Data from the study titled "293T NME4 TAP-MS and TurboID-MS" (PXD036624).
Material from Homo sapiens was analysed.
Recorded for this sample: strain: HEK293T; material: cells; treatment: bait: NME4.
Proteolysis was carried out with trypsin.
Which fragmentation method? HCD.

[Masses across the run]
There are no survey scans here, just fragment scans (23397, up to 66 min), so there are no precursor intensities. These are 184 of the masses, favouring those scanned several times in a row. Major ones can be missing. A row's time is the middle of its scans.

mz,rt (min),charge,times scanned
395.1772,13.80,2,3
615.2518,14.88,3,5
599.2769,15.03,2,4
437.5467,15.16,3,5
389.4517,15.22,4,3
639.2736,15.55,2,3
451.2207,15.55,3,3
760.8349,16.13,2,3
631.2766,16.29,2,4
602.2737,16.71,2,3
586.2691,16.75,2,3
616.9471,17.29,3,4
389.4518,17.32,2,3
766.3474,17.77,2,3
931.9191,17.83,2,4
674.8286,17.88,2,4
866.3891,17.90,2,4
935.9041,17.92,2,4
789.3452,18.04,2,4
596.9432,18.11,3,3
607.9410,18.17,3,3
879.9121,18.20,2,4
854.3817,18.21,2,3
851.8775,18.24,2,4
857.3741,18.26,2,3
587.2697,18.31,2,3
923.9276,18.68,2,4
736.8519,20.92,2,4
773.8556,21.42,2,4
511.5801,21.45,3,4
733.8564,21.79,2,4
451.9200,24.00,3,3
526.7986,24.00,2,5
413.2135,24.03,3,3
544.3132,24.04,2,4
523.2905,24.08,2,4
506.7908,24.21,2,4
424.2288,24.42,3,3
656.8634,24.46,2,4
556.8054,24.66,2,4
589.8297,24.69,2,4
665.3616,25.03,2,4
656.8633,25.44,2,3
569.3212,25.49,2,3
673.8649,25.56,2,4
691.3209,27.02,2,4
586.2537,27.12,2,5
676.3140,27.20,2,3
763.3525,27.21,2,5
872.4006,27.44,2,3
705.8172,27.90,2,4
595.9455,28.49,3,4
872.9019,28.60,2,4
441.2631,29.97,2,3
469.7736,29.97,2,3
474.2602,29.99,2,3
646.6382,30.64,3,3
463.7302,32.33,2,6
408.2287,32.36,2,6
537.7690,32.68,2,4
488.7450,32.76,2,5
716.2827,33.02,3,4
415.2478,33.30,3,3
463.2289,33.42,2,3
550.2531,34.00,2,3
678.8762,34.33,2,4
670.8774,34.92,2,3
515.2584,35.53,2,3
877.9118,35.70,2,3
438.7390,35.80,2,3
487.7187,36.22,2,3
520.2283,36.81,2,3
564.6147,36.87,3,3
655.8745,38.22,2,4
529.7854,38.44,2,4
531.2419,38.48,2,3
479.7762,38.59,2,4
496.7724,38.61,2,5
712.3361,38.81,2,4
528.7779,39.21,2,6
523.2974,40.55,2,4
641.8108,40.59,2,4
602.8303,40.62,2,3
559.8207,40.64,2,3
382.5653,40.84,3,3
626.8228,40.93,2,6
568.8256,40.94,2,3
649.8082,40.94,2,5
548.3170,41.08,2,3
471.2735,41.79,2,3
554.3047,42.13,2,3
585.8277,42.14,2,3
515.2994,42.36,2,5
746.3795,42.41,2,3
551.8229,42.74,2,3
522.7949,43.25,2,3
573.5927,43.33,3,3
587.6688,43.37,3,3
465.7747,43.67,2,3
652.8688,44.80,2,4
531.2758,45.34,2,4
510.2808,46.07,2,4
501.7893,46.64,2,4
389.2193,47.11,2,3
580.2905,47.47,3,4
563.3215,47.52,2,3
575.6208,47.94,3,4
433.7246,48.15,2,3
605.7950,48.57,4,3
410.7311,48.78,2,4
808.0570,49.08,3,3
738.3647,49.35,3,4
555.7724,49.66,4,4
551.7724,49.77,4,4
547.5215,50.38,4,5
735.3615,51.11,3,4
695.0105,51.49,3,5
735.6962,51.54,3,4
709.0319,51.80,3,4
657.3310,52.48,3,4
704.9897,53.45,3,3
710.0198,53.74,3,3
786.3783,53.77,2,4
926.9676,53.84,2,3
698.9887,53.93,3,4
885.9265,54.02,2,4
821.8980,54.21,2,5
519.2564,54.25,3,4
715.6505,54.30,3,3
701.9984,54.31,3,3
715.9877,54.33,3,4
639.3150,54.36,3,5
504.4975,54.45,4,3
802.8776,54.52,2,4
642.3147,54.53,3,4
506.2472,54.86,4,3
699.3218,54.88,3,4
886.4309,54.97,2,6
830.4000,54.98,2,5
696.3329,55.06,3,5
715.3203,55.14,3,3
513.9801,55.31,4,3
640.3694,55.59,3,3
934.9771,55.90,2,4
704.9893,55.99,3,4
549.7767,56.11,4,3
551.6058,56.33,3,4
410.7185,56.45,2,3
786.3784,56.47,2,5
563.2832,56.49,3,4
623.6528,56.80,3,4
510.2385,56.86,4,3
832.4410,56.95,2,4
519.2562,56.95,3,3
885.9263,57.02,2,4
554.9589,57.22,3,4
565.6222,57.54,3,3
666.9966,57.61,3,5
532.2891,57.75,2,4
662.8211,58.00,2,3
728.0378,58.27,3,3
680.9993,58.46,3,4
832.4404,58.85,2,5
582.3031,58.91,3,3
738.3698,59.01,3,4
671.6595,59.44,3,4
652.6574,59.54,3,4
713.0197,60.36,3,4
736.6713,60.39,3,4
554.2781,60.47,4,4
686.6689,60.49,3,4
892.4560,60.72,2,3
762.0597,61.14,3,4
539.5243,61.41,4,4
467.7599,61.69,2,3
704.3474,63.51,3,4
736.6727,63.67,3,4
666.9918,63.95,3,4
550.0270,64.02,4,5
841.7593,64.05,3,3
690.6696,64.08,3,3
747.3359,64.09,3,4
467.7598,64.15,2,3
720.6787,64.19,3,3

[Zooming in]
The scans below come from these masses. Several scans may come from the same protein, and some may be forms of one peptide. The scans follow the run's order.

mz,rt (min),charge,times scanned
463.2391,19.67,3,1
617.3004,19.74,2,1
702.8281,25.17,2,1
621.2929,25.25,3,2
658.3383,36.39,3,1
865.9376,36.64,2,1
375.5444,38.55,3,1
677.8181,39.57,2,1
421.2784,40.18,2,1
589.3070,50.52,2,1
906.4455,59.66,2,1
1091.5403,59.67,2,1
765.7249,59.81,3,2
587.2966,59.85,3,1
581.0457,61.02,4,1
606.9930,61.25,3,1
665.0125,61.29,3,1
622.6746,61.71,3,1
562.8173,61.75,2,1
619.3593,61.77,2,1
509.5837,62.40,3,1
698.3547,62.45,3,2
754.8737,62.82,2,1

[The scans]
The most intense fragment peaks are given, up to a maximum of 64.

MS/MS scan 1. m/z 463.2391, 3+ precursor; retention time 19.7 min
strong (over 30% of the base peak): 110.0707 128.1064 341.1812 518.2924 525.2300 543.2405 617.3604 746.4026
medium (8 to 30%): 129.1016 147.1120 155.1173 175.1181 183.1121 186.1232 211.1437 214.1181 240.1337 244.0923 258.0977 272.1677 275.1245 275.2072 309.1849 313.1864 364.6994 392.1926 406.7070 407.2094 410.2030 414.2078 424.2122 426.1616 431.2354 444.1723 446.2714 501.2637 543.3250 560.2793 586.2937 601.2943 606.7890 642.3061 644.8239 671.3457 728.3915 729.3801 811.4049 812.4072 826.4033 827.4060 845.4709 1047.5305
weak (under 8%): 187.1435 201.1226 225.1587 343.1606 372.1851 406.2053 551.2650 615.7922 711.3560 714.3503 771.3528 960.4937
Possible identities: {"(+26)-VGGTSDVEVNEKK": "fairly confident"}
Protein: 60 kDa heat shock protein, mitochondrial (HSPD1, P10809)
Marked peaks: {"543.2405": "b(6)", "746.4026": "y(6)", "617.3604": "y(5)", "518.2924": "y(4)", "525.2300": "b(6)-H2O", "341.1812": "b(4)", "129.1016": "y(1)-H2O", "275.2072": "y(2)", "183.1121": "b(2)", "240.1337": "b(3)", "728.3915": "y(6)-H2O", "410.2030": "b(5)-H2O", "214.1181": "internal VN", "313.1864": "a(4)", "155.1173": "a(2)", "147.1120": "y(1)", "244.0923": "internal NE", "186.1232": "internal VN-CO", "729.3801": "y(6)-NH3", "364.6994": "y(6)-H2O^2", "845.4709": "y(7)", "642.3061": "b(7)", "501.2637": "y(4)-NH3", "309.1849": "y(5)^2", "1047.5305": "y(9)", "343.1606": "internal EVN", "960.4937": "y(8)", "372.1851": "internal NEK", "771.3528": "b(8)"}

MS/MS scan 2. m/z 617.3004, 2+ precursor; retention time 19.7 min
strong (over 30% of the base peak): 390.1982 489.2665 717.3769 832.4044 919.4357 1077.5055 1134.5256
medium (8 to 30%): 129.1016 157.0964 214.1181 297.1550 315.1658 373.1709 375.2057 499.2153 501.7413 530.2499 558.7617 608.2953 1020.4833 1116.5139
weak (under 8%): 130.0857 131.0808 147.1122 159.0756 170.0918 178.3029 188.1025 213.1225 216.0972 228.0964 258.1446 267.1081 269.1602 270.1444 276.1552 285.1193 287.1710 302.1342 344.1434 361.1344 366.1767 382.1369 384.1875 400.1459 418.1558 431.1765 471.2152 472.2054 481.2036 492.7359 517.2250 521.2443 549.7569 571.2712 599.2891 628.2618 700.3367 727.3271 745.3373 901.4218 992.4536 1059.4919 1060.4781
Possible identities: {"VGGTSDVEVNEK": "confident"}
Protein: 60 kDa heat shock protein, mitochondrial (HSPD1, P10809)
Marked peaks: {"1134.5256": "y(11)", "919.4357": "y(8)", "832.4044": "y(7)", "717.3769": "y(6)", "390.1982": "y(3)", "1077.5055": "y(10)", "489.2665": "y(4)", "157.0964": "b(2)", "558.7617": "y(11)-H2O^2", "214.1181": "b(3)", "530.2499": "y(10)-H2O^2", "1020.4833": "y(9)", "1116.5139": "y(11)-H2O", "129.1016": "a(2)", "608.2953": "prec-H2O^2", "297.1550": "b(4)-H2O", "373.1709": "y(3)-NH3", "501.7413": "y(9)-H2O^2", "499.2153": "b(6)-H2O", "315.1658": "b(4)", "147.1122": "y(1)", "216.0972": "internal GGT", "276.1552": "y(2)", "727.3271": "b(8)-H2O", "159.0756": "internal GT", "517.2250": "b(6)", "131.0808": "internal GT-CO", "431.1765": "internal SDVE", "384.1875": "b(5)-H2O", "1059.4919": "y(10)-H2O", "745.3373": "b(8)", "258.1446": "y(2)-H2O", "901.4218": "y(8)-H2O", "287.1710": "a(4)", "130.0857": "y(1)-NH3", "361.1344": "internal GTSD", "344.1434": "internal DVE", "302.1342": "internal SDV", "1060.4781": "y(10)-NH3", "472.2054": "internal EVNE"}

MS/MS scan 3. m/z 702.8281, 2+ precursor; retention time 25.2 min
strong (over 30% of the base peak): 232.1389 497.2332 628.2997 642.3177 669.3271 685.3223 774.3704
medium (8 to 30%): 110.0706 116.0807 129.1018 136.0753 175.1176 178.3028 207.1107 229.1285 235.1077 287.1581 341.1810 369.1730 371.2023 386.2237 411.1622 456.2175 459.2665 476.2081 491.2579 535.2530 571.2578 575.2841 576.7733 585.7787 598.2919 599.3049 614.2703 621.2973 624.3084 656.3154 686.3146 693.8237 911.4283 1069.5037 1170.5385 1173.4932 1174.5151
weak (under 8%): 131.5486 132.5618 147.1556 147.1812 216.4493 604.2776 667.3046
Possible identities: {"YATGTHAQVEDGR": "confident"}
Protein: Pyrroline-5-carboxylate reductase 1, mitochondrial (PYCR1, P32322)
Marked peaks: {"685.3223": "y(6)-H2O", "232.1389": "y(2)", "774.3704": "y(7)", "175.1176": "y(1)", "585.7787": "y(11)^2", "456.2175": "y(8)^2", "686.3146": "y(6)-NH3", "693.8237": "prec-H2O^2", "911.4283": "y(8)", "136.0753": "immonium Y", "207.1107": "a(2)", "110.0706": "immonium H", "1170.5385": "y(11)", "476.2081": "y(4)", "1069.5037": "y(10)", "575.2841": "y(5)", "621.2973": "y(12)^2", "235.1077": "b(2)", "576.7733": "y(11)-H2O^2", "535.2530": "y(10)^2"}

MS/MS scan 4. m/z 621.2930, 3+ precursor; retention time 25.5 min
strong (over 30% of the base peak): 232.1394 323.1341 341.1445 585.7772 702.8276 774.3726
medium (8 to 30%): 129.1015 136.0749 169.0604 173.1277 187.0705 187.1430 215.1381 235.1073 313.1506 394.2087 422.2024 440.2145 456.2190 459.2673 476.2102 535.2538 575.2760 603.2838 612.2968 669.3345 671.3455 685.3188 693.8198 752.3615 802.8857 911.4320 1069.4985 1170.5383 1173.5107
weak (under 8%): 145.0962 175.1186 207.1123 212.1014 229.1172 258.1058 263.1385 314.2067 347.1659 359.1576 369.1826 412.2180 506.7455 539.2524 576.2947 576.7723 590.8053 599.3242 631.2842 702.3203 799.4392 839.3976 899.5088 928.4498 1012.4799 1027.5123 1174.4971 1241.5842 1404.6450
Relative to scan 3, the neutral mass is about 457.22 Da heavier. Recurring here: that scan's y(5), y(7), y(8), y(8)^2, y(10), y(10)^2, y(11) and y(11)^2.
Possible identities: {"EGATVYATGTHAQVEDGR": "confident"}
Protein: Pyrroline-5-carboxylate reductase 1, mitochondrial (PYCR1, P32322)
Marked peaks: {"702.8276": "y(13)^2", "232.1394": "y(2)", "585.7772": "y(11)^2", "774.3726": "y(7)", "341.1445": "b(4)-H2O", "911.4320": "y(8)", "456.2190": "y(8)^2", "752.3615": "y(14)^2", "440.2145": "b(5)-H2O", "535.2538": "y(10)^2", "1069.4985": "y(10)", "693.8198": "y(13)-H2O^2", "476.2102": "y(4)", "612.2968": "y(12)-H2O^2", "187.0705": "b(2)", "575.2760": "y(5)", "802.8857": "y(15)^2", "136.0749": "immonium Y", "685.3188": "y(6)-H2O", "1170.5383": "y(11)", "169.0604": "b(2)-H2O", "235.1073": "internal YA", "207.1123": "internal YA-CO", "576.7723": "y(11)-H2O^2", "347.1659": "y(3)", "1241.5842": "y(12)", "506.7455": "y(9)^2", "1012.4799": "y(9)", "175.1186": "y(1)", "359.1576": "b(4)", "258.1058": "b(3)", "263.1385": "internal VY", "1404.6450": "y(13)", "229.1172": "internal VE"}

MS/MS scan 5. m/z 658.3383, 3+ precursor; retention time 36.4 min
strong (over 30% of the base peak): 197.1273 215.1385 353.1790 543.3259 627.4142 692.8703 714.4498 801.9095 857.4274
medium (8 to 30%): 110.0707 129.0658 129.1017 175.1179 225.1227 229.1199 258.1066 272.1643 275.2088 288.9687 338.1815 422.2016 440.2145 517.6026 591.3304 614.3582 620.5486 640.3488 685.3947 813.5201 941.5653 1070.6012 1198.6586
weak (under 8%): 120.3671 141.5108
Possible identities: {"ELQSMADQEQVSPAAIKK": "confident"}
Protein: Pyrroline-5-carboxylate reductase 1, mitochondrial (PYCR1, P32322)
Marked peaks: {"714.4498": "y(7)", "215.1385": "a(2)", "627.4142": "y(6)", "692.8703": "y(13)^2", "801.9095": "y(15)^2", "857.4274": "y(16)-NH3^2", "353.1790": "b(3)-H2O", "813.5201": "y(8)", "129.1017": "y(1)-H2O", "1070.6012": "y(10)", "275.2088": "y(2)", "225.1227": "b(2)-H2O", "941.5653": "y(9)", "1198.6586": "y(11)", "440.2145": "b(4)-H2O", "591.3304": "y(11)-NH3^2", "258.1066": "internal QE"}

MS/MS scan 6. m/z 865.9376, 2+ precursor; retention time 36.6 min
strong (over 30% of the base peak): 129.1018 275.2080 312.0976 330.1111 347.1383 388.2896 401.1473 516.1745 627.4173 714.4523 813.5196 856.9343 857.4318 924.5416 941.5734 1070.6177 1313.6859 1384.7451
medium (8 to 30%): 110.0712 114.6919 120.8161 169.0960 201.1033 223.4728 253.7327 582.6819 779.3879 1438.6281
Compared with scan 5, the neutral mass is about 242.13 Da lighter. Shared peaks include scan 5's y(2), y(6), y(7), y(8), y(9) and y(10).
Possible identities: {"QSMADQEQVSPAAIKK": "confident"}
Protein: Pyrroline-5-carboxylate reductase 1, mitochondrial (PYCR1, P32322)
Marked peaks: {"714.4523": "y(7)", "627.4173": "y(6)", "857.4318": "prec-NH3^2", "1313.6859": "y(12)", "1070.6177": "y(10)", "129.1018": "y(1)-H2O", "941.5734": "y(9)", "330.1111": "b(3)-NH3", "275.2080": "y(2)", "813.5196": "y(8)", "1384.7451": "y(13)", "856.9343": "prec-H2O^2", "347.1383": "b(3)", "924.5416": "y(9)-NH3", "516.1745": "b(5)-NH3", "388.2896": "y(3)", "401.1473": "b(4)-NH3", "169.0960": "internal PA"}

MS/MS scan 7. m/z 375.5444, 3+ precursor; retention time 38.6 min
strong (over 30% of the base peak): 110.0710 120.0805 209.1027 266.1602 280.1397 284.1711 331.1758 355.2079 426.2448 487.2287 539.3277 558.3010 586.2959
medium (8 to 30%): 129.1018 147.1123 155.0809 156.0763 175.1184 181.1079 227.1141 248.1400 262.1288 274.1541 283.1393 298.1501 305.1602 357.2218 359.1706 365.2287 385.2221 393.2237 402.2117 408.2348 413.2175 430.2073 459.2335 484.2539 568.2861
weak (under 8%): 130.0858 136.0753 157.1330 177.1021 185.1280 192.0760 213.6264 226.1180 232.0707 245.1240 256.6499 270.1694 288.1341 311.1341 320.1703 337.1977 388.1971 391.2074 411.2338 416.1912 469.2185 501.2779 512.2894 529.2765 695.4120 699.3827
Possible identities: {"GFT(-h2o)AAGVLAAHK": "leaning"}
Protein: Pyrroline-5-carboxylate reductase 1, mitochondrial (PYCR1, P32322), if the peptide is right
Marked peaks: {"426.2448": "y(4)", "487.2287": "b(6)", "284.1711": "y(2)", "110.0710": "immonium H", "586.2959": "b(7)", "355.2079": "y(3)", "280.1397": "internal AAH", "331.1758": "a(4)", "120.0805": "immonium F", "209.1027": "internal AH", "266.1602": "y(2)-H2O", "539.3277": "y(5)", "558.3010": "a(7)", "459.2335": "a(6)", "430.2073": "b(5)", "129.1018": "y(1)-H2O", "359.1706": "b(4)", "155.0809": "internal T(-h2o)A", "147.1123": "y(1)", "568.2861": "b(7)-H2O", "402.2117": "a(5)", "408.2348": "y(4)-H2O", "393.2237": "internal LAAH", "181.1079": "internal AH-CO", "283.1393": "internal T(-h2o)AAG", "157.1330": "internal LA-CO", "130.0858": "y(1)-NH3", "226.1180": "internal T(-h2o)AA", "213.6264": "y(4)^2", "337.1977": "y(3)-H2O", "270.1694": "y(5)^2", "695.4120": "y(7)", "288.1341": "b(3)", "185.1280": "internal LA", "469.2185": "b(6)-H2O", "699.3827": "b(8)", "177.1021": "a(2)"}

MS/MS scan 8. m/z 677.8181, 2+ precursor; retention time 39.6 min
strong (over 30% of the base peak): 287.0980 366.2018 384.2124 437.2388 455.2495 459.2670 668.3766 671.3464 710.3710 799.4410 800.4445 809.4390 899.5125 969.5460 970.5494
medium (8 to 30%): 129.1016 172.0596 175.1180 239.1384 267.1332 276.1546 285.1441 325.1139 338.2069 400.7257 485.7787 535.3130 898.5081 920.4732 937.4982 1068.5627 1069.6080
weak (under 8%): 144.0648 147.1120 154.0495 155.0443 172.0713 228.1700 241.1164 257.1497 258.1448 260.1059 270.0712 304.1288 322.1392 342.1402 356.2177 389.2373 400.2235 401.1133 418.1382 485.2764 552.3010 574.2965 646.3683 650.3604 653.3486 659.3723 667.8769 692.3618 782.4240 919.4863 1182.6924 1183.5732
Possible identities: {"GNDMQVGTYIEK": "confident"}
Protein: NADH-ubiquinone oxidoreductase 75 kDa subunit, mitochondrial (NDUFS1, P28331)
Marked peaks: {"710.3710": "y(6)", "287.0980": "b(3)", "809.4390": "y(7)", "129.1016": "y(1)-H2O", "920.4732": "y(8)-NH3", "937.4982": "y(8)", "276.1546": "y(2)", "389.2373": "y(3)", "172.0713": "b(2)", "552.3010": "y(4)", "258.1448": "y(2)-H2O", "270.0712": "b(3)-NH3", "418.1382": "b(4)", "1183.5732": "y(10)", "147.1120": "y(1)", "653.3486": "y(5)", "401.1133": "b(4)-NH3", "155.0443": "b(2)-NH3", "692.3618": "y(6)-H2O", "919.4863": "y(8)-H2O"}

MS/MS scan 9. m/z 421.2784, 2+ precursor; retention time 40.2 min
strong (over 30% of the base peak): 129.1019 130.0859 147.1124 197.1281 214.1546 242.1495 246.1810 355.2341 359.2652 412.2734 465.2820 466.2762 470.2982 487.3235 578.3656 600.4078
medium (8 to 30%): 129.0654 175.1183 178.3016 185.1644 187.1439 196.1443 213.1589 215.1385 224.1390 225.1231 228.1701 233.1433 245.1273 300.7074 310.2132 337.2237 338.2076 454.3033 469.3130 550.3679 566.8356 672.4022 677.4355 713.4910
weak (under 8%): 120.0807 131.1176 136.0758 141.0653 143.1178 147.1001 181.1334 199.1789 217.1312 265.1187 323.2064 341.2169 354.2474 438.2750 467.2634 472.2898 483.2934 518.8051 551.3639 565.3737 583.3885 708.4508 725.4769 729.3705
Possible identities: {"QLLQIVK": "confident"}
Protein: Protein zyg-11 homolog B (ZYG11B, Q9C0D3)
Marked peaks: {"465.2820": "b(4)-H2O", "412.2734": "prec-H2O^2", "147.1124": "y(1)", "600.4078": "y(5)", "578.3656": "b(5)-H2O", "242.1495": "b(2)", "246.1810": "y(2)", "487.3235": "y(4)", "129.1019": "y(1)-H2O", "355.2341": "b(3)", "470.2982": "y(4)-NH3", "359.2652": "y(3)", "214.1546": "a(2)", "130.0859": "y(1)-NH3", "224.1390": "b(2)-H2O", "469.3130": "y(4)-H2O", "338.2076": "b(3)-NH3", "677.4355": "b(6)-H2O", "225.1231": "b(2)-NH3", "300.7074": "y(5)^2", "228.1701": "y(2)-H2O", "337.2237": "b(3)-H2O", "185.1644": "internal IV-CO", "713.4910": "y(6)", "454.3033": "internal LQIV", "213.1589": "internal IV", "483.2934": "b(4)", "341.2169": "internal QIV"}

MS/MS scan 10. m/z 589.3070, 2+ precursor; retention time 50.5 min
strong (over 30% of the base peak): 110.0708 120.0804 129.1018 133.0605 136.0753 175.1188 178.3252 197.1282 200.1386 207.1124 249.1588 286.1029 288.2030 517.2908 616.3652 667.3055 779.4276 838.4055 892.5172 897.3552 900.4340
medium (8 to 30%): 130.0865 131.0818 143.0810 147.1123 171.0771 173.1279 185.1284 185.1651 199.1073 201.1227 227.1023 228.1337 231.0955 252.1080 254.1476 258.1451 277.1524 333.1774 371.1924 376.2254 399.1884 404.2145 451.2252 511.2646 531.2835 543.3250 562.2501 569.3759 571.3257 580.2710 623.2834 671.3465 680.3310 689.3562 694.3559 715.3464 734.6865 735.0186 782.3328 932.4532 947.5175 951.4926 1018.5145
Possible identities: {"(+26)-SGDLYVLAADK": "fairly confident"}
Protein: Isoleucine--tRNA ligase, mitochondrial (IARS2, Q9NSE4)
Marked peaks: {"286.1029": "b(3)", "779.4276": "y(7)", "136.0753": "immonium Y", "616.3652": "y(6)", "517.2908": "y(5)", "129.1018": "y(1)-H2O", "892.5172": "y(8)", "404.2145": "y(4)", "399.1884": "b(4)", "371.1924": "a(4)", "562.2501": "b(5)", "147.1123": "y(1)", "376.2254": "internal LYV", "143.0810": "a(2)", "333.1774": "y(3)", "130.0865": "y(1)-NH3", "171.0771": "b(2)"}

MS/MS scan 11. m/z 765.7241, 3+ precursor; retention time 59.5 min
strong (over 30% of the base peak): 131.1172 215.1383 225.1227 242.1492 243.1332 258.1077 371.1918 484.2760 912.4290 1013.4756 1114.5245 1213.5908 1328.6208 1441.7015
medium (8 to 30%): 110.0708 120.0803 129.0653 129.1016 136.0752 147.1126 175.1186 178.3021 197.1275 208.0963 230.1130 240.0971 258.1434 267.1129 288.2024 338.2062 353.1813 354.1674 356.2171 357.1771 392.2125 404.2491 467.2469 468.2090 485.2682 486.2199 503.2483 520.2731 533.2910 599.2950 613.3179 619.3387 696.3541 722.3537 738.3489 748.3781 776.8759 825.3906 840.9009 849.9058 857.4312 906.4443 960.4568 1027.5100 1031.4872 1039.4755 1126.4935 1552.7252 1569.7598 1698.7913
Possible identities: {"IQEIIEQLDVTTSEYEKEK": "confident"}
Protein: 60 kDa heat shock protein, mitochondrial (HSPD1, P10809)
Marked peaks: {"371.1918": "b(3)", "242.1492": "b(2)", "1114.5245": "y(9)", "1328.6208": "y(11)", "258.1077": "internal QE", "243.1332": "internal EI", "1013.4756": "y(8)", "912.4290": "y(7)", "225.1227": "b(2)-NH3", "1441.7015": "y(12)", "1213.5908": "y(10)", "215.1383": "internal EI-CO", "484.2760": "b(4)", "696.3541": "y(5)", "129.1016": "y(1)-H2O", "906.4443": "y(15)^2", "404.2491": "y(3)", "136.0752": "immonium Y", "467.2469": "b(4)-NH3", "240.0971": "internal QE-H2O", "533.2910": "y(4)", "353.1813": "b(3)-H2O", "776.8759": "y(13)-NH3^2", "849.9058": "y(14)^2", "356.2171": "internal EII", "840.9009": "y(14)-H2O^2", "354.1674": "b(3)-NH3", "1698.7913": "y(14)", "357.1771": "internal QLD", "825.3906": "y(6)", "486.2199": "internal EQLD", "1027.5100": "y(17)^2", "230.1130": "internal QE-CO", "258.1434": "y(2)-H2O", "147.1126": "y(1)", "1569.7598": "y(13)", "338.2062": "internal EII-H2O", "1552.7252": "y(13)-NH3"}

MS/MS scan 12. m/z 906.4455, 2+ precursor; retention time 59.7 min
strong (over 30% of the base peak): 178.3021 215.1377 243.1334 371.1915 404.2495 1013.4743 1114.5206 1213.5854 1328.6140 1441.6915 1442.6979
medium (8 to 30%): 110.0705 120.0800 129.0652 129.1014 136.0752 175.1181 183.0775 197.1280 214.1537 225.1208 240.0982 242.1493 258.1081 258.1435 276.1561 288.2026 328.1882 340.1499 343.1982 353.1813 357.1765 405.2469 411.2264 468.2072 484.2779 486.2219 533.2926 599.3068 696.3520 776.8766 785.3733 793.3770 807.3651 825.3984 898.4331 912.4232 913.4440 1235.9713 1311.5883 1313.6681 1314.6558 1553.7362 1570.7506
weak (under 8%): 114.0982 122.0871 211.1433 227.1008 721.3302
Relative to scan 11, the neutral mass is about 483.27 Da lighter. Shared peaks include scan 11's y(5), y(6), y(7), y(8), y(9), y(10), y(11) and y(12).
Possible identities: {"IEQLDVTTSEYEKEK": "confident"}
Protein: 60 kDa heat shock protein, mitochondrial (HSPD1, P10809)
Marked peaks: {"1114.5206": "y(9)", "371.1915": "b(3)", "1328.6140": "y(11)", "1213.5854": "y(10)", "243.1334": "b(2)", "1442.6979": "y(12) isotope", "1013.4743": "y(8)", "1441.6915": "y(12)", "215.1377": "a(2)", "404.2495": "y(3)", "696.3520": "y(5)", "129.1014": "y(1)-H2O", "776.8766": "y(13)-NH3^2", "912.4232": "y(7)", "533.2926": "y(4)", "258.1081": "internal EQ", "240.0982": "internal EQ-H2O", "242.1493": "internal QL", "353.1813": "b(3)-H2O", "357.1765": "internal QLD", "785.3733": "y(13)^2", "825.3984": "y(6)", "1311.5883": "y(11)-NH3", "214.1537": "internal QL-CO", "599.3068": "b(5)", "225.1208": "b(2)-H2O", "258.1435": "y(2)-H2O", "136.0752": "immonium Y", "328.1882": "internal LDV", "276.1561": "y(2)", "484.2779": "b(4)", "343.1982": "a(3)"}

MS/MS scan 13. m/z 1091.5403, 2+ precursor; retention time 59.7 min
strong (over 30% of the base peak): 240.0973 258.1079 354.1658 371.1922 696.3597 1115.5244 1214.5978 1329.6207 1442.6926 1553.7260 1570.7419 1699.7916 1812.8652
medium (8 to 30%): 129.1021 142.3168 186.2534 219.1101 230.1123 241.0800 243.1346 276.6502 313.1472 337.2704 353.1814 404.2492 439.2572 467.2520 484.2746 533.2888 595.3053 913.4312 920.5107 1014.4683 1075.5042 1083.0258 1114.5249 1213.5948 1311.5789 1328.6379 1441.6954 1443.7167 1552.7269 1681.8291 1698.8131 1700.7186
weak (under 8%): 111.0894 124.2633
Against scan 11, this peptide measures about 113.08 Da lighter. Recurring here: that scan's y(3), y(4), y(5), y(9), y(10), y(11), y(12) and y(14). Moved by the same mass: that scan's b(3) to 258.1079 (b(2) here), b(4) to 371.1922 (b(3) here).
Possible identities: {"QEIIEQLDVTTSEYEKEK": "confident"}
Protein: 60 kDa heat shock protein, mitochondrial (HSPD1, P10809)
Marked peaks: {"371.1922": "b(3)", "258.1079": "b(2)", "354.1658": "b(3)-NH3", "1442.6926": "y(12) isotope", "696.3597": "y(5)", "240.0973": "b(2)-H2O", "1553.7260": "y(13)-NH3 isotope", "1114.5249": "y(9)", "1083.0258": "prec-NH3^2", "353.1814": "b(3)-H2O", "1328.6379": "y(11)", "230.1123": "a(2)", "1698.8131": "y(14)", "243.1346": "internal EI", "1213.5948": "y(10)", "1552.7269": "y(13)-NH3", "1441.6954": "y(12)", "241.0800": "b(2)-NH3", "467.2520": "b(4)-NH3", "129.1021": "y(1)-H2O", "484.2746": "b(4)", "404.2492": "y(3)", "533.2888": "y(4)", "1311.5789": "y(11)-NH3", "595.3053": "b(5)-H2O"}

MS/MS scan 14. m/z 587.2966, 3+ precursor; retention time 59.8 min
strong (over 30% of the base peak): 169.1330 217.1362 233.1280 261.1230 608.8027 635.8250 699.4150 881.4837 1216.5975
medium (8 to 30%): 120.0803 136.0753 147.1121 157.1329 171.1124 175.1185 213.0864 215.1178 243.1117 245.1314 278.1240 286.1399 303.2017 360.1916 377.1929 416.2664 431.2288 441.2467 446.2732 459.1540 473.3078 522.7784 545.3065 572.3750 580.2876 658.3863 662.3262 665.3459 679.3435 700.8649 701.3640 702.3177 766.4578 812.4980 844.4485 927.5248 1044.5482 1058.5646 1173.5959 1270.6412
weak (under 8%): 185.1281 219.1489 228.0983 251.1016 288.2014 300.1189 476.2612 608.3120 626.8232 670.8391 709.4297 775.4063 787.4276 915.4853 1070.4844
Possible identities: {"IMASSPDMDLAT(-h2o)VSALR": "fairly confident"}
Protein: Pyrroline-5-carboxylate reductase 1, mitochondrial (PYCR1, P32322)
Marked peaks: {"217.1362": "a(2)", "699.4150": "y(7)", "635.8250": "y(12)^2", "812.4980": "y(8)", "927.5248": "y(9)", "245.1314": "b(2)", "1058.5646": "y(10)", "459.1540": "internal PDMD", "1173.5959": "y(11)", "679.3435": "y(13)^2", "446.2732": "y(4)", "1270.6412": "y(12)", "175.1185": "y(1)", "702.3177": "b(7)", "626.8232": "y(12)-H2O^2", "288.2014": "y(2)", "300.1189": "internal SPD"}

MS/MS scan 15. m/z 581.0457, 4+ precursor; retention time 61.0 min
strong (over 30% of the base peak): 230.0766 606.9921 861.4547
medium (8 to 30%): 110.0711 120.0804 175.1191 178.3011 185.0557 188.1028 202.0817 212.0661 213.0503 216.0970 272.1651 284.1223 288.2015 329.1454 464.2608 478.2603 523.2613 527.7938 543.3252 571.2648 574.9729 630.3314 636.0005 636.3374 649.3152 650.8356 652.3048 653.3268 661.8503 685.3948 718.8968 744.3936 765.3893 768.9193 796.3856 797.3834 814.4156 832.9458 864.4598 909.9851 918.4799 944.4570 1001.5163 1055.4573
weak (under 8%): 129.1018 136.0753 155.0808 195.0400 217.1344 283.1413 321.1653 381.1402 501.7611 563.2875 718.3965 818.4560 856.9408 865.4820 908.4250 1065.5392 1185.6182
Possible identities: {"DNVSSPGGATIHALHVLESGGFR": "confident"}
Protein: Pyrroline-5-carboxylate reductase 1, mitochondrial (PYCR1, P32322)
Marked peaks: {"606.9921": "y(18)^3", "230.0766": "b(2)", "861.4547": "y(17)^2", "765.3893": "y(7)", "909.9851": "y(18)^2", "120.0804": "immonium F", "636.3374": "y(19)^3 isotope", "652.3048": "y(6)", "864.4598": "y(8)", "661.8503": "y(12)^2", "523.2613": "y(5)", "832.9458": "y(16)^2", "768.9193": "y(14)^2", "1001.5163": "y(9)", "718.8968": "y(13)^2 isotope", "212.0661": "b(2)-H2O", "110.0711": "immonium H", "636.0005": "y(19)^3", "329.1454": "b(3)", "202.0817": "a(2)", "175.1191": "y(1)", "213.0503": "b(2)-NH3", "718.3965": "y(13)^2", "283.1413": "internal PGGA", "155.0808": "internal PG"}

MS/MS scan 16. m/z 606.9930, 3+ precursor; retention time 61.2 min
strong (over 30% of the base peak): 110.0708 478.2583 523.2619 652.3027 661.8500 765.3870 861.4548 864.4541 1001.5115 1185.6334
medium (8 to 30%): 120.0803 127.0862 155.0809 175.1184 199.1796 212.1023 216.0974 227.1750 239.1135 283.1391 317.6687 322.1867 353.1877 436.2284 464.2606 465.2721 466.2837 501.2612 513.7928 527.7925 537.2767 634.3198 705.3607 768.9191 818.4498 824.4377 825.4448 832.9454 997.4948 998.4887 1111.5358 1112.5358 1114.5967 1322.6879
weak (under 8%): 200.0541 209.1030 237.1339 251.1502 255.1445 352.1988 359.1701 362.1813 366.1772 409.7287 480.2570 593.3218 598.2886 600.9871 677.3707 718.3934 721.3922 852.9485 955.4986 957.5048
Against scan 15, the neutral mass is about 502.20 Da lighter. The peaks in common include that scan's y(7), y(8), y(9), y(12)^2, y(13)^2, y(14)^2, y(16)^2 and y(17)^2.
Possible identities: {"PGGATIHALHVLESGGFR": "confident"}
Protein: Pyrroline-5-carboxylate reductase 1, mitochondrial (PYCR1, P32322)
Marked peaks: {"765.3870": "y(7)", "861.4548": "y(17)^2", "864.4541": "y(8)", "478.2583": "b(10)^2", "110.0708": "immonium H", "1001.5115": "y(9)", "652.3027": "y(6)", "661.8500": "y(12)^2", "1185.6334": "y(11)", "523.2619": "y(5)", "1114.5967": "y(10)", "818.4498": "b(9)", "212.1023": "b(3)", "832.9454": "y(16)^2", "527.7925": "b(11)^2", "353.1877": "b(8)^2", "501.2612": "y(9)^2", "317.6687": "b(7)^2", "283.1391": "b(4)", "155.0809": "b(2)", "120.0803": "immonium F", "705.3607": "b(8)", "1322.6879": "y(12)", "322.1867": "y(2)", "768.9191": "y(14)^2", "175.1184": "y(1)", "436.2284": "y(4)", "824.4377": "y(16)-NH3^2", "127.0862": "a(2)", "255.1445": "a(4)", "209.1030": "internal HA", "593.3218": "y(11)^2", "352.1988": "internal TIH", "600.9871": "prec-H2O^3", "677.3707": "a(8)", "251.1502": "internal IH", "718.3934": "y(13)^2", "852.9485": "y(17)-NH3^2", "237.1339": "internal HV", "366.1772": "b(5)-H2O", "409.7287": "b(9)^2", "362.1813": "y(3)-NH3"}

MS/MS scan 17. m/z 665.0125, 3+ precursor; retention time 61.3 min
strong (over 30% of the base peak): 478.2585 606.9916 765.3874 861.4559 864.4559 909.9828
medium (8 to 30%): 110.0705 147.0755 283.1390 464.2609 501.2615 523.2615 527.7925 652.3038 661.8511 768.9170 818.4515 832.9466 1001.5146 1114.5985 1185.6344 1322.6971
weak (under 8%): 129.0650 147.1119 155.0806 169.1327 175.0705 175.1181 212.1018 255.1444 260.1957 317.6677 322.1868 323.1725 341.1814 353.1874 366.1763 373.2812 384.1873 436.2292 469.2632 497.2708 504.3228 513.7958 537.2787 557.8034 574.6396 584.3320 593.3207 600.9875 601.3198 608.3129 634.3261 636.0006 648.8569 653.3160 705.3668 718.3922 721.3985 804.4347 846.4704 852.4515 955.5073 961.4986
Against scan 16, the neutral mass is about 174.06 Da heavier. Shared peaks include scan 16's y(11), y(11)^2, y(12), y(12)^2, y(13)^2, y(14)^2, y(16)^2 and y(17)^2.
Possible identities: {"SSPGGATIHALHVLESGGFR": "confident"}
Protein: Pyrroline-5-carboxylate reductase 1, mitochondrial (PYCR1, P32322)
Marked peaks: {"606.9916": "y(18)^3", "861.4559": "y(17)^2", "765.3874": "y(7)", "909.9828": "y(18)^2", "864.4559": "y(8)", "1001.5146": "y(9)", "661.8511": "y(12)^2", "652.3038": "y(6)", "832.9466": "y(16)^2", "523.2615": "y(5)", "768.9170": "y(14)^2", "1185.6344": "y(11)", "1114.5985": "y(10)", "501.2615": "y(9)^2", "147.0755": "a(2)", "1322.6971": "y(12)", "110.0705": "immonium H", "283.1390": "internal PGGA", "718.3922": "y(13)^2", "175.0705": "b(2)", "212.1018": "internal PGG", "155.0806": "internal PG", "804.4347": "y(15)^2", "129.0650": "internal GA", "593.3207": "y(11)^2", "322.1868": "y(2)", "436.2292": "y(4)", "384.1873": "internal PGGAT", "574.6396": "y(17)^3", "175.1181": "y(1)", "636.0006": "y(19)^3", "497.2708": "internal PGGATI", "852.4515": "y(17)-H2O^2", "557.8034": "y(10)^2"}

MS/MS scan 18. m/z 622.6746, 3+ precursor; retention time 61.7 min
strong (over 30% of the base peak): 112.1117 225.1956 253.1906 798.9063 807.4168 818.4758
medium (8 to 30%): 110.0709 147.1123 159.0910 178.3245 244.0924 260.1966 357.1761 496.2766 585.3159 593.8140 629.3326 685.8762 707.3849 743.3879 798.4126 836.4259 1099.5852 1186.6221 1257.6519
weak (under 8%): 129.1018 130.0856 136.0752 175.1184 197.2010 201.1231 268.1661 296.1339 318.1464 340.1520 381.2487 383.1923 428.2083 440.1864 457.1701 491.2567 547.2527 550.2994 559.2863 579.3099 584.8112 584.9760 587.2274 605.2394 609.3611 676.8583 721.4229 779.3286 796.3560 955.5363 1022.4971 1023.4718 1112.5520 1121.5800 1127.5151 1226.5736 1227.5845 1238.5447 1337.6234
Possible identities: {"(+26)-ILQDIASGSHPFSQVLK": "leaning"}
Protein: NADH-ubiquinone oxidoreductase 75 kDa subunit, mitochondrial (NDUFS1, P28331), if the peptide is right
Marked peaks: {"225.1956": "a(2)", "818.4758": "y(7)", "253.1906": "b(2)", "798.9063": "y(15)-NH3^2", "112.1117": "a(1)", "807.4168": "y(15)^2", "743.3879": "y(14)^2", "629.3326": "y(12)^2", "685.8762": "y(13)^2", "260.1966": "y(2)", "496.2766": "b(4)", "593.8140": "y(11)^2", "798.4126": "y(15)-H2O^2", "1186.6221": "y(11)", "244.0924": "internal QD", "1257.6519": "y(12)", "147.1123": "y(1)", "1099.5852": "y(10)", "110.0709": "immonium H", "357.1761": "internal LQD", "129.1018": "y(1)-H2O", "381.2487": "b(3)", "721.4229": "y(6)", "130.0856": "y(1)-NH3", "955.5363": "y(8)", "609.3611": "b(5)", "550.2994": "y(10)^2", "559.2863": "internal PFSQV", "584.8112": "y(11)-H2O^2"}

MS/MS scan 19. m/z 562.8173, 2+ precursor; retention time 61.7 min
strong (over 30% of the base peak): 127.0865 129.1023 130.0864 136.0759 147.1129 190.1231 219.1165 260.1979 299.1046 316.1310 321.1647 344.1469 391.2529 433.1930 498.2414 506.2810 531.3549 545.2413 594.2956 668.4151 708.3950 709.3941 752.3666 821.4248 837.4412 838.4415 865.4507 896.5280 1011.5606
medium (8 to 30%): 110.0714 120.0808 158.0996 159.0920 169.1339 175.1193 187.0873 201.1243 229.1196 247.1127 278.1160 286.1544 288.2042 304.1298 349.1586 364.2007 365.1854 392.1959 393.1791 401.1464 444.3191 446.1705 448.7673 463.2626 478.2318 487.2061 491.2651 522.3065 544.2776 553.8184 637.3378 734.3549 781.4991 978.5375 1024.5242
Possible identities: {"LDDLHSAILK": "confident"}
Protein: Protein zyg-11 homolog B (ZYG11B, Q9C0D3)
Marked peaks: {"865.4507": "b(8)", "147.1129": "y(1)", "506.2810": "y(9)^2", "344.1469": "b(3)", "668.4151": "y(6)", "752.3666": "b(7)", "531.3549": "y(5)", "260.1979": "y(2)", "896.5280": "y(8)", "1011.5606": "y(9)", "129.1023": "y(1)-H2O", "391.2529": "y(7)^2", "594.2956": "b(5)", "130.0864": "y(1)-NH3", "201.1243": "a(2)", "229.1196": "b(2)", "553.8184": "prec-H2O^2", "978.5375": "b(9)", "448.7673": "y(8)^2", "734.3549": "b(7)-H2O", "110.0714": "immonium H", "781.4991": "y(7)", "444.3191": "y(4)"}

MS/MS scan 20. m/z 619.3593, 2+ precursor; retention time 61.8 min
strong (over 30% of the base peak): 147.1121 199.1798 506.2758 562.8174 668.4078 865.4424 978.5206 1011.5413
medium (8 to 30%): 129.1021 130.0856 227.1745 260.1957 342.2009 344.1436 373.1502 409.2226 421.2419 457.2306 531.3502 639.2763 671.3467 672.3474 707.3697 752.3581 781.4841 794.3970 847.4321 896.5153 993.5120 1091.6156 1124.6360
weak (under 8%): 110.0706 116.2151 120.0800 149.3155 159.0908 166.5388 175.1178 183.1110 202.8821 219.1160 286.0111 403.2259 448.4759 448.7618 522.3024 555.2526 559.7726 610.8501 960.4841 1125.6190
Against scan 19, the neutral mass is about 113.08 Da heavier. The peaks in common include that scan's y(2), y(5), y(6), y(7), y(8), y(8)^2, y(9) and y(9)^2. Shifted by that mass: that scan's b(2) to 342.2009 (b(3) here), b(3) to 457.2306 (b(4) here), b(5) to 707.3697 (b(6) here), b(7) to 865.4424 (b(8) here), b(8) to 978.5206 (b(9) here).
Possible identities: {"LLDDLHSAILK": "confident"}
Protein: Protein zyg-11 homolog B (ZYG11B, Q9C0D3)
Marked peaks: {"1011.5413": "y(9)", "199.1798": "a(2)", "562.8174": "y(10)^2", "865.4424": "b(8)", "506.2758": "y(9)^2", "978.5206": "b(9)", "668.4078": "y(6)", "147.1121": "y(1)", "531.3502": "y(5)", "260.1957": "y(2)", "781.4841": "y(7)", "227.1745": "b(2)", "1124.6360": "y(10)", "896.5153": "y(8)", "457.2306": "b(4)", "130.0856": "y(1)-NH3", "847.4321": "b(8)-H2O", "344.1436": "internal LDD", "707.3697": "b(6)", "342.2009": "b(3)", "129.1021": "y(1)-H2O", "794.3970": "b(7)", "1091.6156": "b(10)", "448.7618": "y(8)^2", "610.8501": "prec-NH3^2", "110.0706": "immonium H"}

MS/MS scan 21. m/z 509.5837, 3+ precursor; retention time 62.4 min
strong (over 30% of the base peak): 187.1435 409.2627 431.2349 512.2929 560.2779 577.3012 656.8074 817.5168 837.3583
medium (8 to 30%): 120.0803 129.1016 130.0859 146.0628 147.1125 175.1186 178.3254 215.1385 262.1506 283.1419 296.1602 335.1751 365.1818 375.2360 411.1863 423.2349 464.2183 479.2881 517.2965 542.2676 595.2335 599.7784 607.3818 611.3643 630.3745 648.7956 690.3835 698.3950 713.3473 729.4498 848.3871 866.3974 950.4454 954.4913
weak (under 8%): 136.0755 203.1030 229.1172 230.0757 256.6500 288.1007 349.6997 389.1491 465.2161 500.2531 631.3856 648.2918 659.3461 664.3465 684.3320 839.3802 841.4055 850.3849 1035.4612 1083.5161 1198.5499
Possible identities: {"TLNDELEIIEGMK plus a sodium ion in place of a proton (+21.982 Da), site not determined": "fairly confident"}
Protein: 60 kDa heat shock protein, mitochondrial (HSPD1, P10809)
Marked peaks: {"656.8074": "y(11)^2", "187.1435": "a(2)", "560.2779": "y(5)-NH3", "577.3012": "y(5)", "837.3583": "b(7)", "335.1751": "y(3)", "713.3473": "y(12)^2", "147.1125": "y(1)", "464.2183": "y(4)", "690.3835": "y(6)", "215.1385": "b(2)", "130.0859": "y(1)-NH3", "542.2676": "y(9)^2", "950.4454": "b(8)", "129.1016": "y(1)-H2O", "954.4913": "y(8)", "599.7784": "y(10)^2", "648.7956": "y(11)-NH3^2 isotope", "648.2918": "y(11)-NH3^2", "841.4055": "y(7)", "1198.5499": "y(10)", "1083.5161": "y(9)", "230.0757": "internal ND"}

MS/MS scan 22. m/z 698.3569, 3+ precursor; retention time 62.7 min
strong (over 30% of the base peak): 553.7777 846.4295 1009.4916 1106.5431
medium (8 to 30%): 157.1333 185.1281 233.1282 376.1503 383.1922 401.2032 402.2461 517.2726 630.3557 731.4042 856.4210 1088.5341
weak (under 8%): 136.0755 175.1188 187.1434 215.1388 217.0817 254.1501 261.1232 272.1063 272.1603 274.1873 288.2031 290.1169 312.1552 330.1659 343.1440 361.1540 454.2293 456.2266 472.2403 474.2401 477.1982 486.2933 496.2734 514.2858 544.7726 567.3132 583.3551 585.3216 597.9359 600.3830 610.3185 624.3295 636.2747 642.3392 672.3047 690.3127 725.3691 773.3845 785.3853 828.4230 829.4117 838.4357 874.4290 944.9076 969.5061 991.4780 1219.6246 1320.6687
Possible identities: {"ALSEIAGMTLPYDTLDQVR": "confident"}
Protein: NADH-ubiquinone oxidoreductase 75 kDa subunit, mitochondrial (NDUFS1, P28331)
Marked peaks: {"1106.5431": "y(9)", "846.4295": "y(7)", "553.7777": "y(9)^2", "1009.4916": "y(8)", "731.4042": "y(6)", "233.1282": "internal PY-CO", "517.2726": "y(4)", "157.1333": "a(2)", "402.2461": "y(3)", "376.1503": "internal PYD", "401.2032": "b(4)", "630.3557": "y(5)", "856.4210": "b(9)-H2O", "185.1281": "b(2)", "1088.5341": "y(9)-H2O", "383.1922": "b(4)-H2O", "217.0817": "internal SE", "330.1659": "internal LSE", "175.1188": "y(1)", "261.1232": "internal PY", "514.2858": "b(5)", "544.7726": "y(9)-H2O^2", "1219.6246": "y(10)", "874.4290": "b(9)", "272.1063": "internal GMT-H2O", "290.1169": "internal GMT", "828.4230": "y(7)-H2O", "274.1873": "y(2)", "486.2933": "a(5)", "585.3216": "b(6)", "1320.6687": "y(11)", "136.0755": "immonium Y", "312.1552": "internal LSE-H2O", "773.3845": "b(8)", "642.3392": "b(7)", "477.1982": "internal PYDT", "187.1434": "internal TL-CO", "991.4780": "y(8)-H2O", "272.1603": "b(3)", "496.2734": "b(5)-H2O", "829.4117": "y(7)-NH3", "567.3132": "b(6)-H2O", "361.1540": "internal AGMT", "969.5061": "b(10)-H2O", "254.1501": "b(3)-H2O", "610.3185": "y(10)^2", "624.3295": "b(7)-H2O", "215.1388": "internal TL"}

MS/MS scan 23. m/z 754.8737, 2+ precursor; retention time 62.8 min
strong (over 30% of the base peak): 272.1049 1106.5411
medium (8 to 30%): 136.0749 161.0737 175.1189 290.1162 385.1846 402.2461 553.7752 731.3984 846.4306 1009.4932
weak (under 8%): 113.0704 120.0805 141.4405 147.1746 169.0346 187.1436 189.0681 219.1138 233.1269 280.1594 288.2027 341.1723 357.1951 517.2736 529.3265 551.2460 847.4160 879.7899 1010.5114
Relative to scan 22, this peptide measures about 584.32 Da lighter. Shared peaks include that scan's y(1), y(3), y(4), y(6), y(7), y(8), y(9) and y(9)^2. Moved by the same mass: that scan's b(8) to 189.0681 (b(2) here), b(9) to 290.1162 (b(3) here).
Possible identities: {"GMTLPYDTLDQVR": "confident"}
Protein: NADH-ubiquinone oxidoreductase 75 kDa subunit, mitochondrial (NDUFS1, P28331)
Marked peaks: {"1106.5411": "y(9)", "272.1049": "b(3)-H2O", "290.1162": "b(3)", "553.7752": "y(9)^2", "402.2461": "y(3)", "1009.4932": "y(8)", "846.4306": "y(7)", "136.0749": "immonium Y", "731.3984": "y(6)", "175.1189": "y(1)", "385.1846": "b(4)-H2O", "161.0737": "a(2)", "189.0681": "b(2)", "357.1951": "y(6)-H2O^2", "517.2736": "y(4)"}

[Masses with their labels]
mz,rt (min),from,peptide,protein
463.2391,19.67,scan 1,(+26)-VGGTSDVEVNEKK,HSPD1
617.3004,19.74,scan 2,VGGTSDVEVNEK,HSPD1
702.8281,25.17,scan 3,YATGTHAQVEDGR,PYCR1
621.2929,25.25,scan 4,EGATVYATGTHAQVEDGR,PYCR1
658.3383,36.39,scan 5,ELQSMADQEQVSPAAIKK,PYCR1
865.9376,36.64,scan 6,QSMADQEQVSPAAIKK,PYCR1
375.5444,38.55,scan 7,GFT(-h2o)AAGVLAAHK (uncertain),"PYCR1, if the peptide is right"
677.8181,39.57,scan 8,GNDMQVGTYIEK,NDUFS1
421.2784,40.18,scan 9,QLLQIVK,ZYG11B
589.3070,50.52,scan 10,(+26)-SGDLYVLAADK,IARS2
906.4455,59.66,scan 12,IEQLDVTTSEYEKEK,HSPD1
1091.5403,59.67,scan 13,QEIIEQLDVTTSEYEKEK,HSPD1
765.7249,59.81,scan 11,IQEIIEQLDVTTSEYEKEK,HSPD1
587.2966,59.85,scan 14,IMASSPDMDLAT(-h2o)VSALR,PYCR1
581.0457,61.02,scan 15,DNVSSPGGATIHALHVLESGGFR,PYCR1
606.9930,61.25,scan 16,PGGATIHALHVLESGGFR,PYCR1
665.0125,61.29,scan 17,SSPGGATIHALHVLESGGFR,PYCR1
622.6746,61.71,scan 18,(+26)-ILQDIASGSHPFSQVLK (uncertain),"NDUFS1, if the peptide is right"
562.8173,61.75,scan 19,LDDLHSAILK,ZYG11B
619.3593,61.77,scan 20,LLDDLHSAILK,ZYG11B
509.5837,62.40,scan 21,"TLNDELEIIEGMK plus a sodium ion in place of a proton (+21.982 Da), site not determined",HSPD1
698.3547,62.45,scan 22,ALSEIAGMTLPYDTLDQVR,NDUFS1
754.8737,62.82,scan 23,GMTLPYDTLDQVR,NDUFS1

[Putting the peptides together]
- Scans 1, 2, 11, 12, 13 and 21: 6 peptides of 60 kDa heat shock protein, mitochondrial (HSPD1, P10809). These scans cover residues 206-218, 371-389 and 406-418 of its 573 residues.
- Scans 3, 4, 5, 6, 14, 15, 16 and 17: 8 peptides of Pyrroline-5-carboxylate reductase 1, mitochondrial (PYCR1, P32322). These scans cover residues 30-46, 130-147, 229-251 and 267-284 of its 319 residues. Scan 7 may belong here too.
- Scans 8, 22 and 23: 3 peptides of NADH-ubiquinone oxidoreductase 75 kDa subunit, mitochondrial (NDUFS1, P28331). These scans cover residues 201-212 and 625-643 of its 727 residues. Scan 18 may belong here too.
- Scans 9, 19 and 20: 3 peptides of Protein zyg-11 homolog B (ZYG11B, Q9C0D3). These scans cover residues 496-502 and 627-637 of its 744 residues.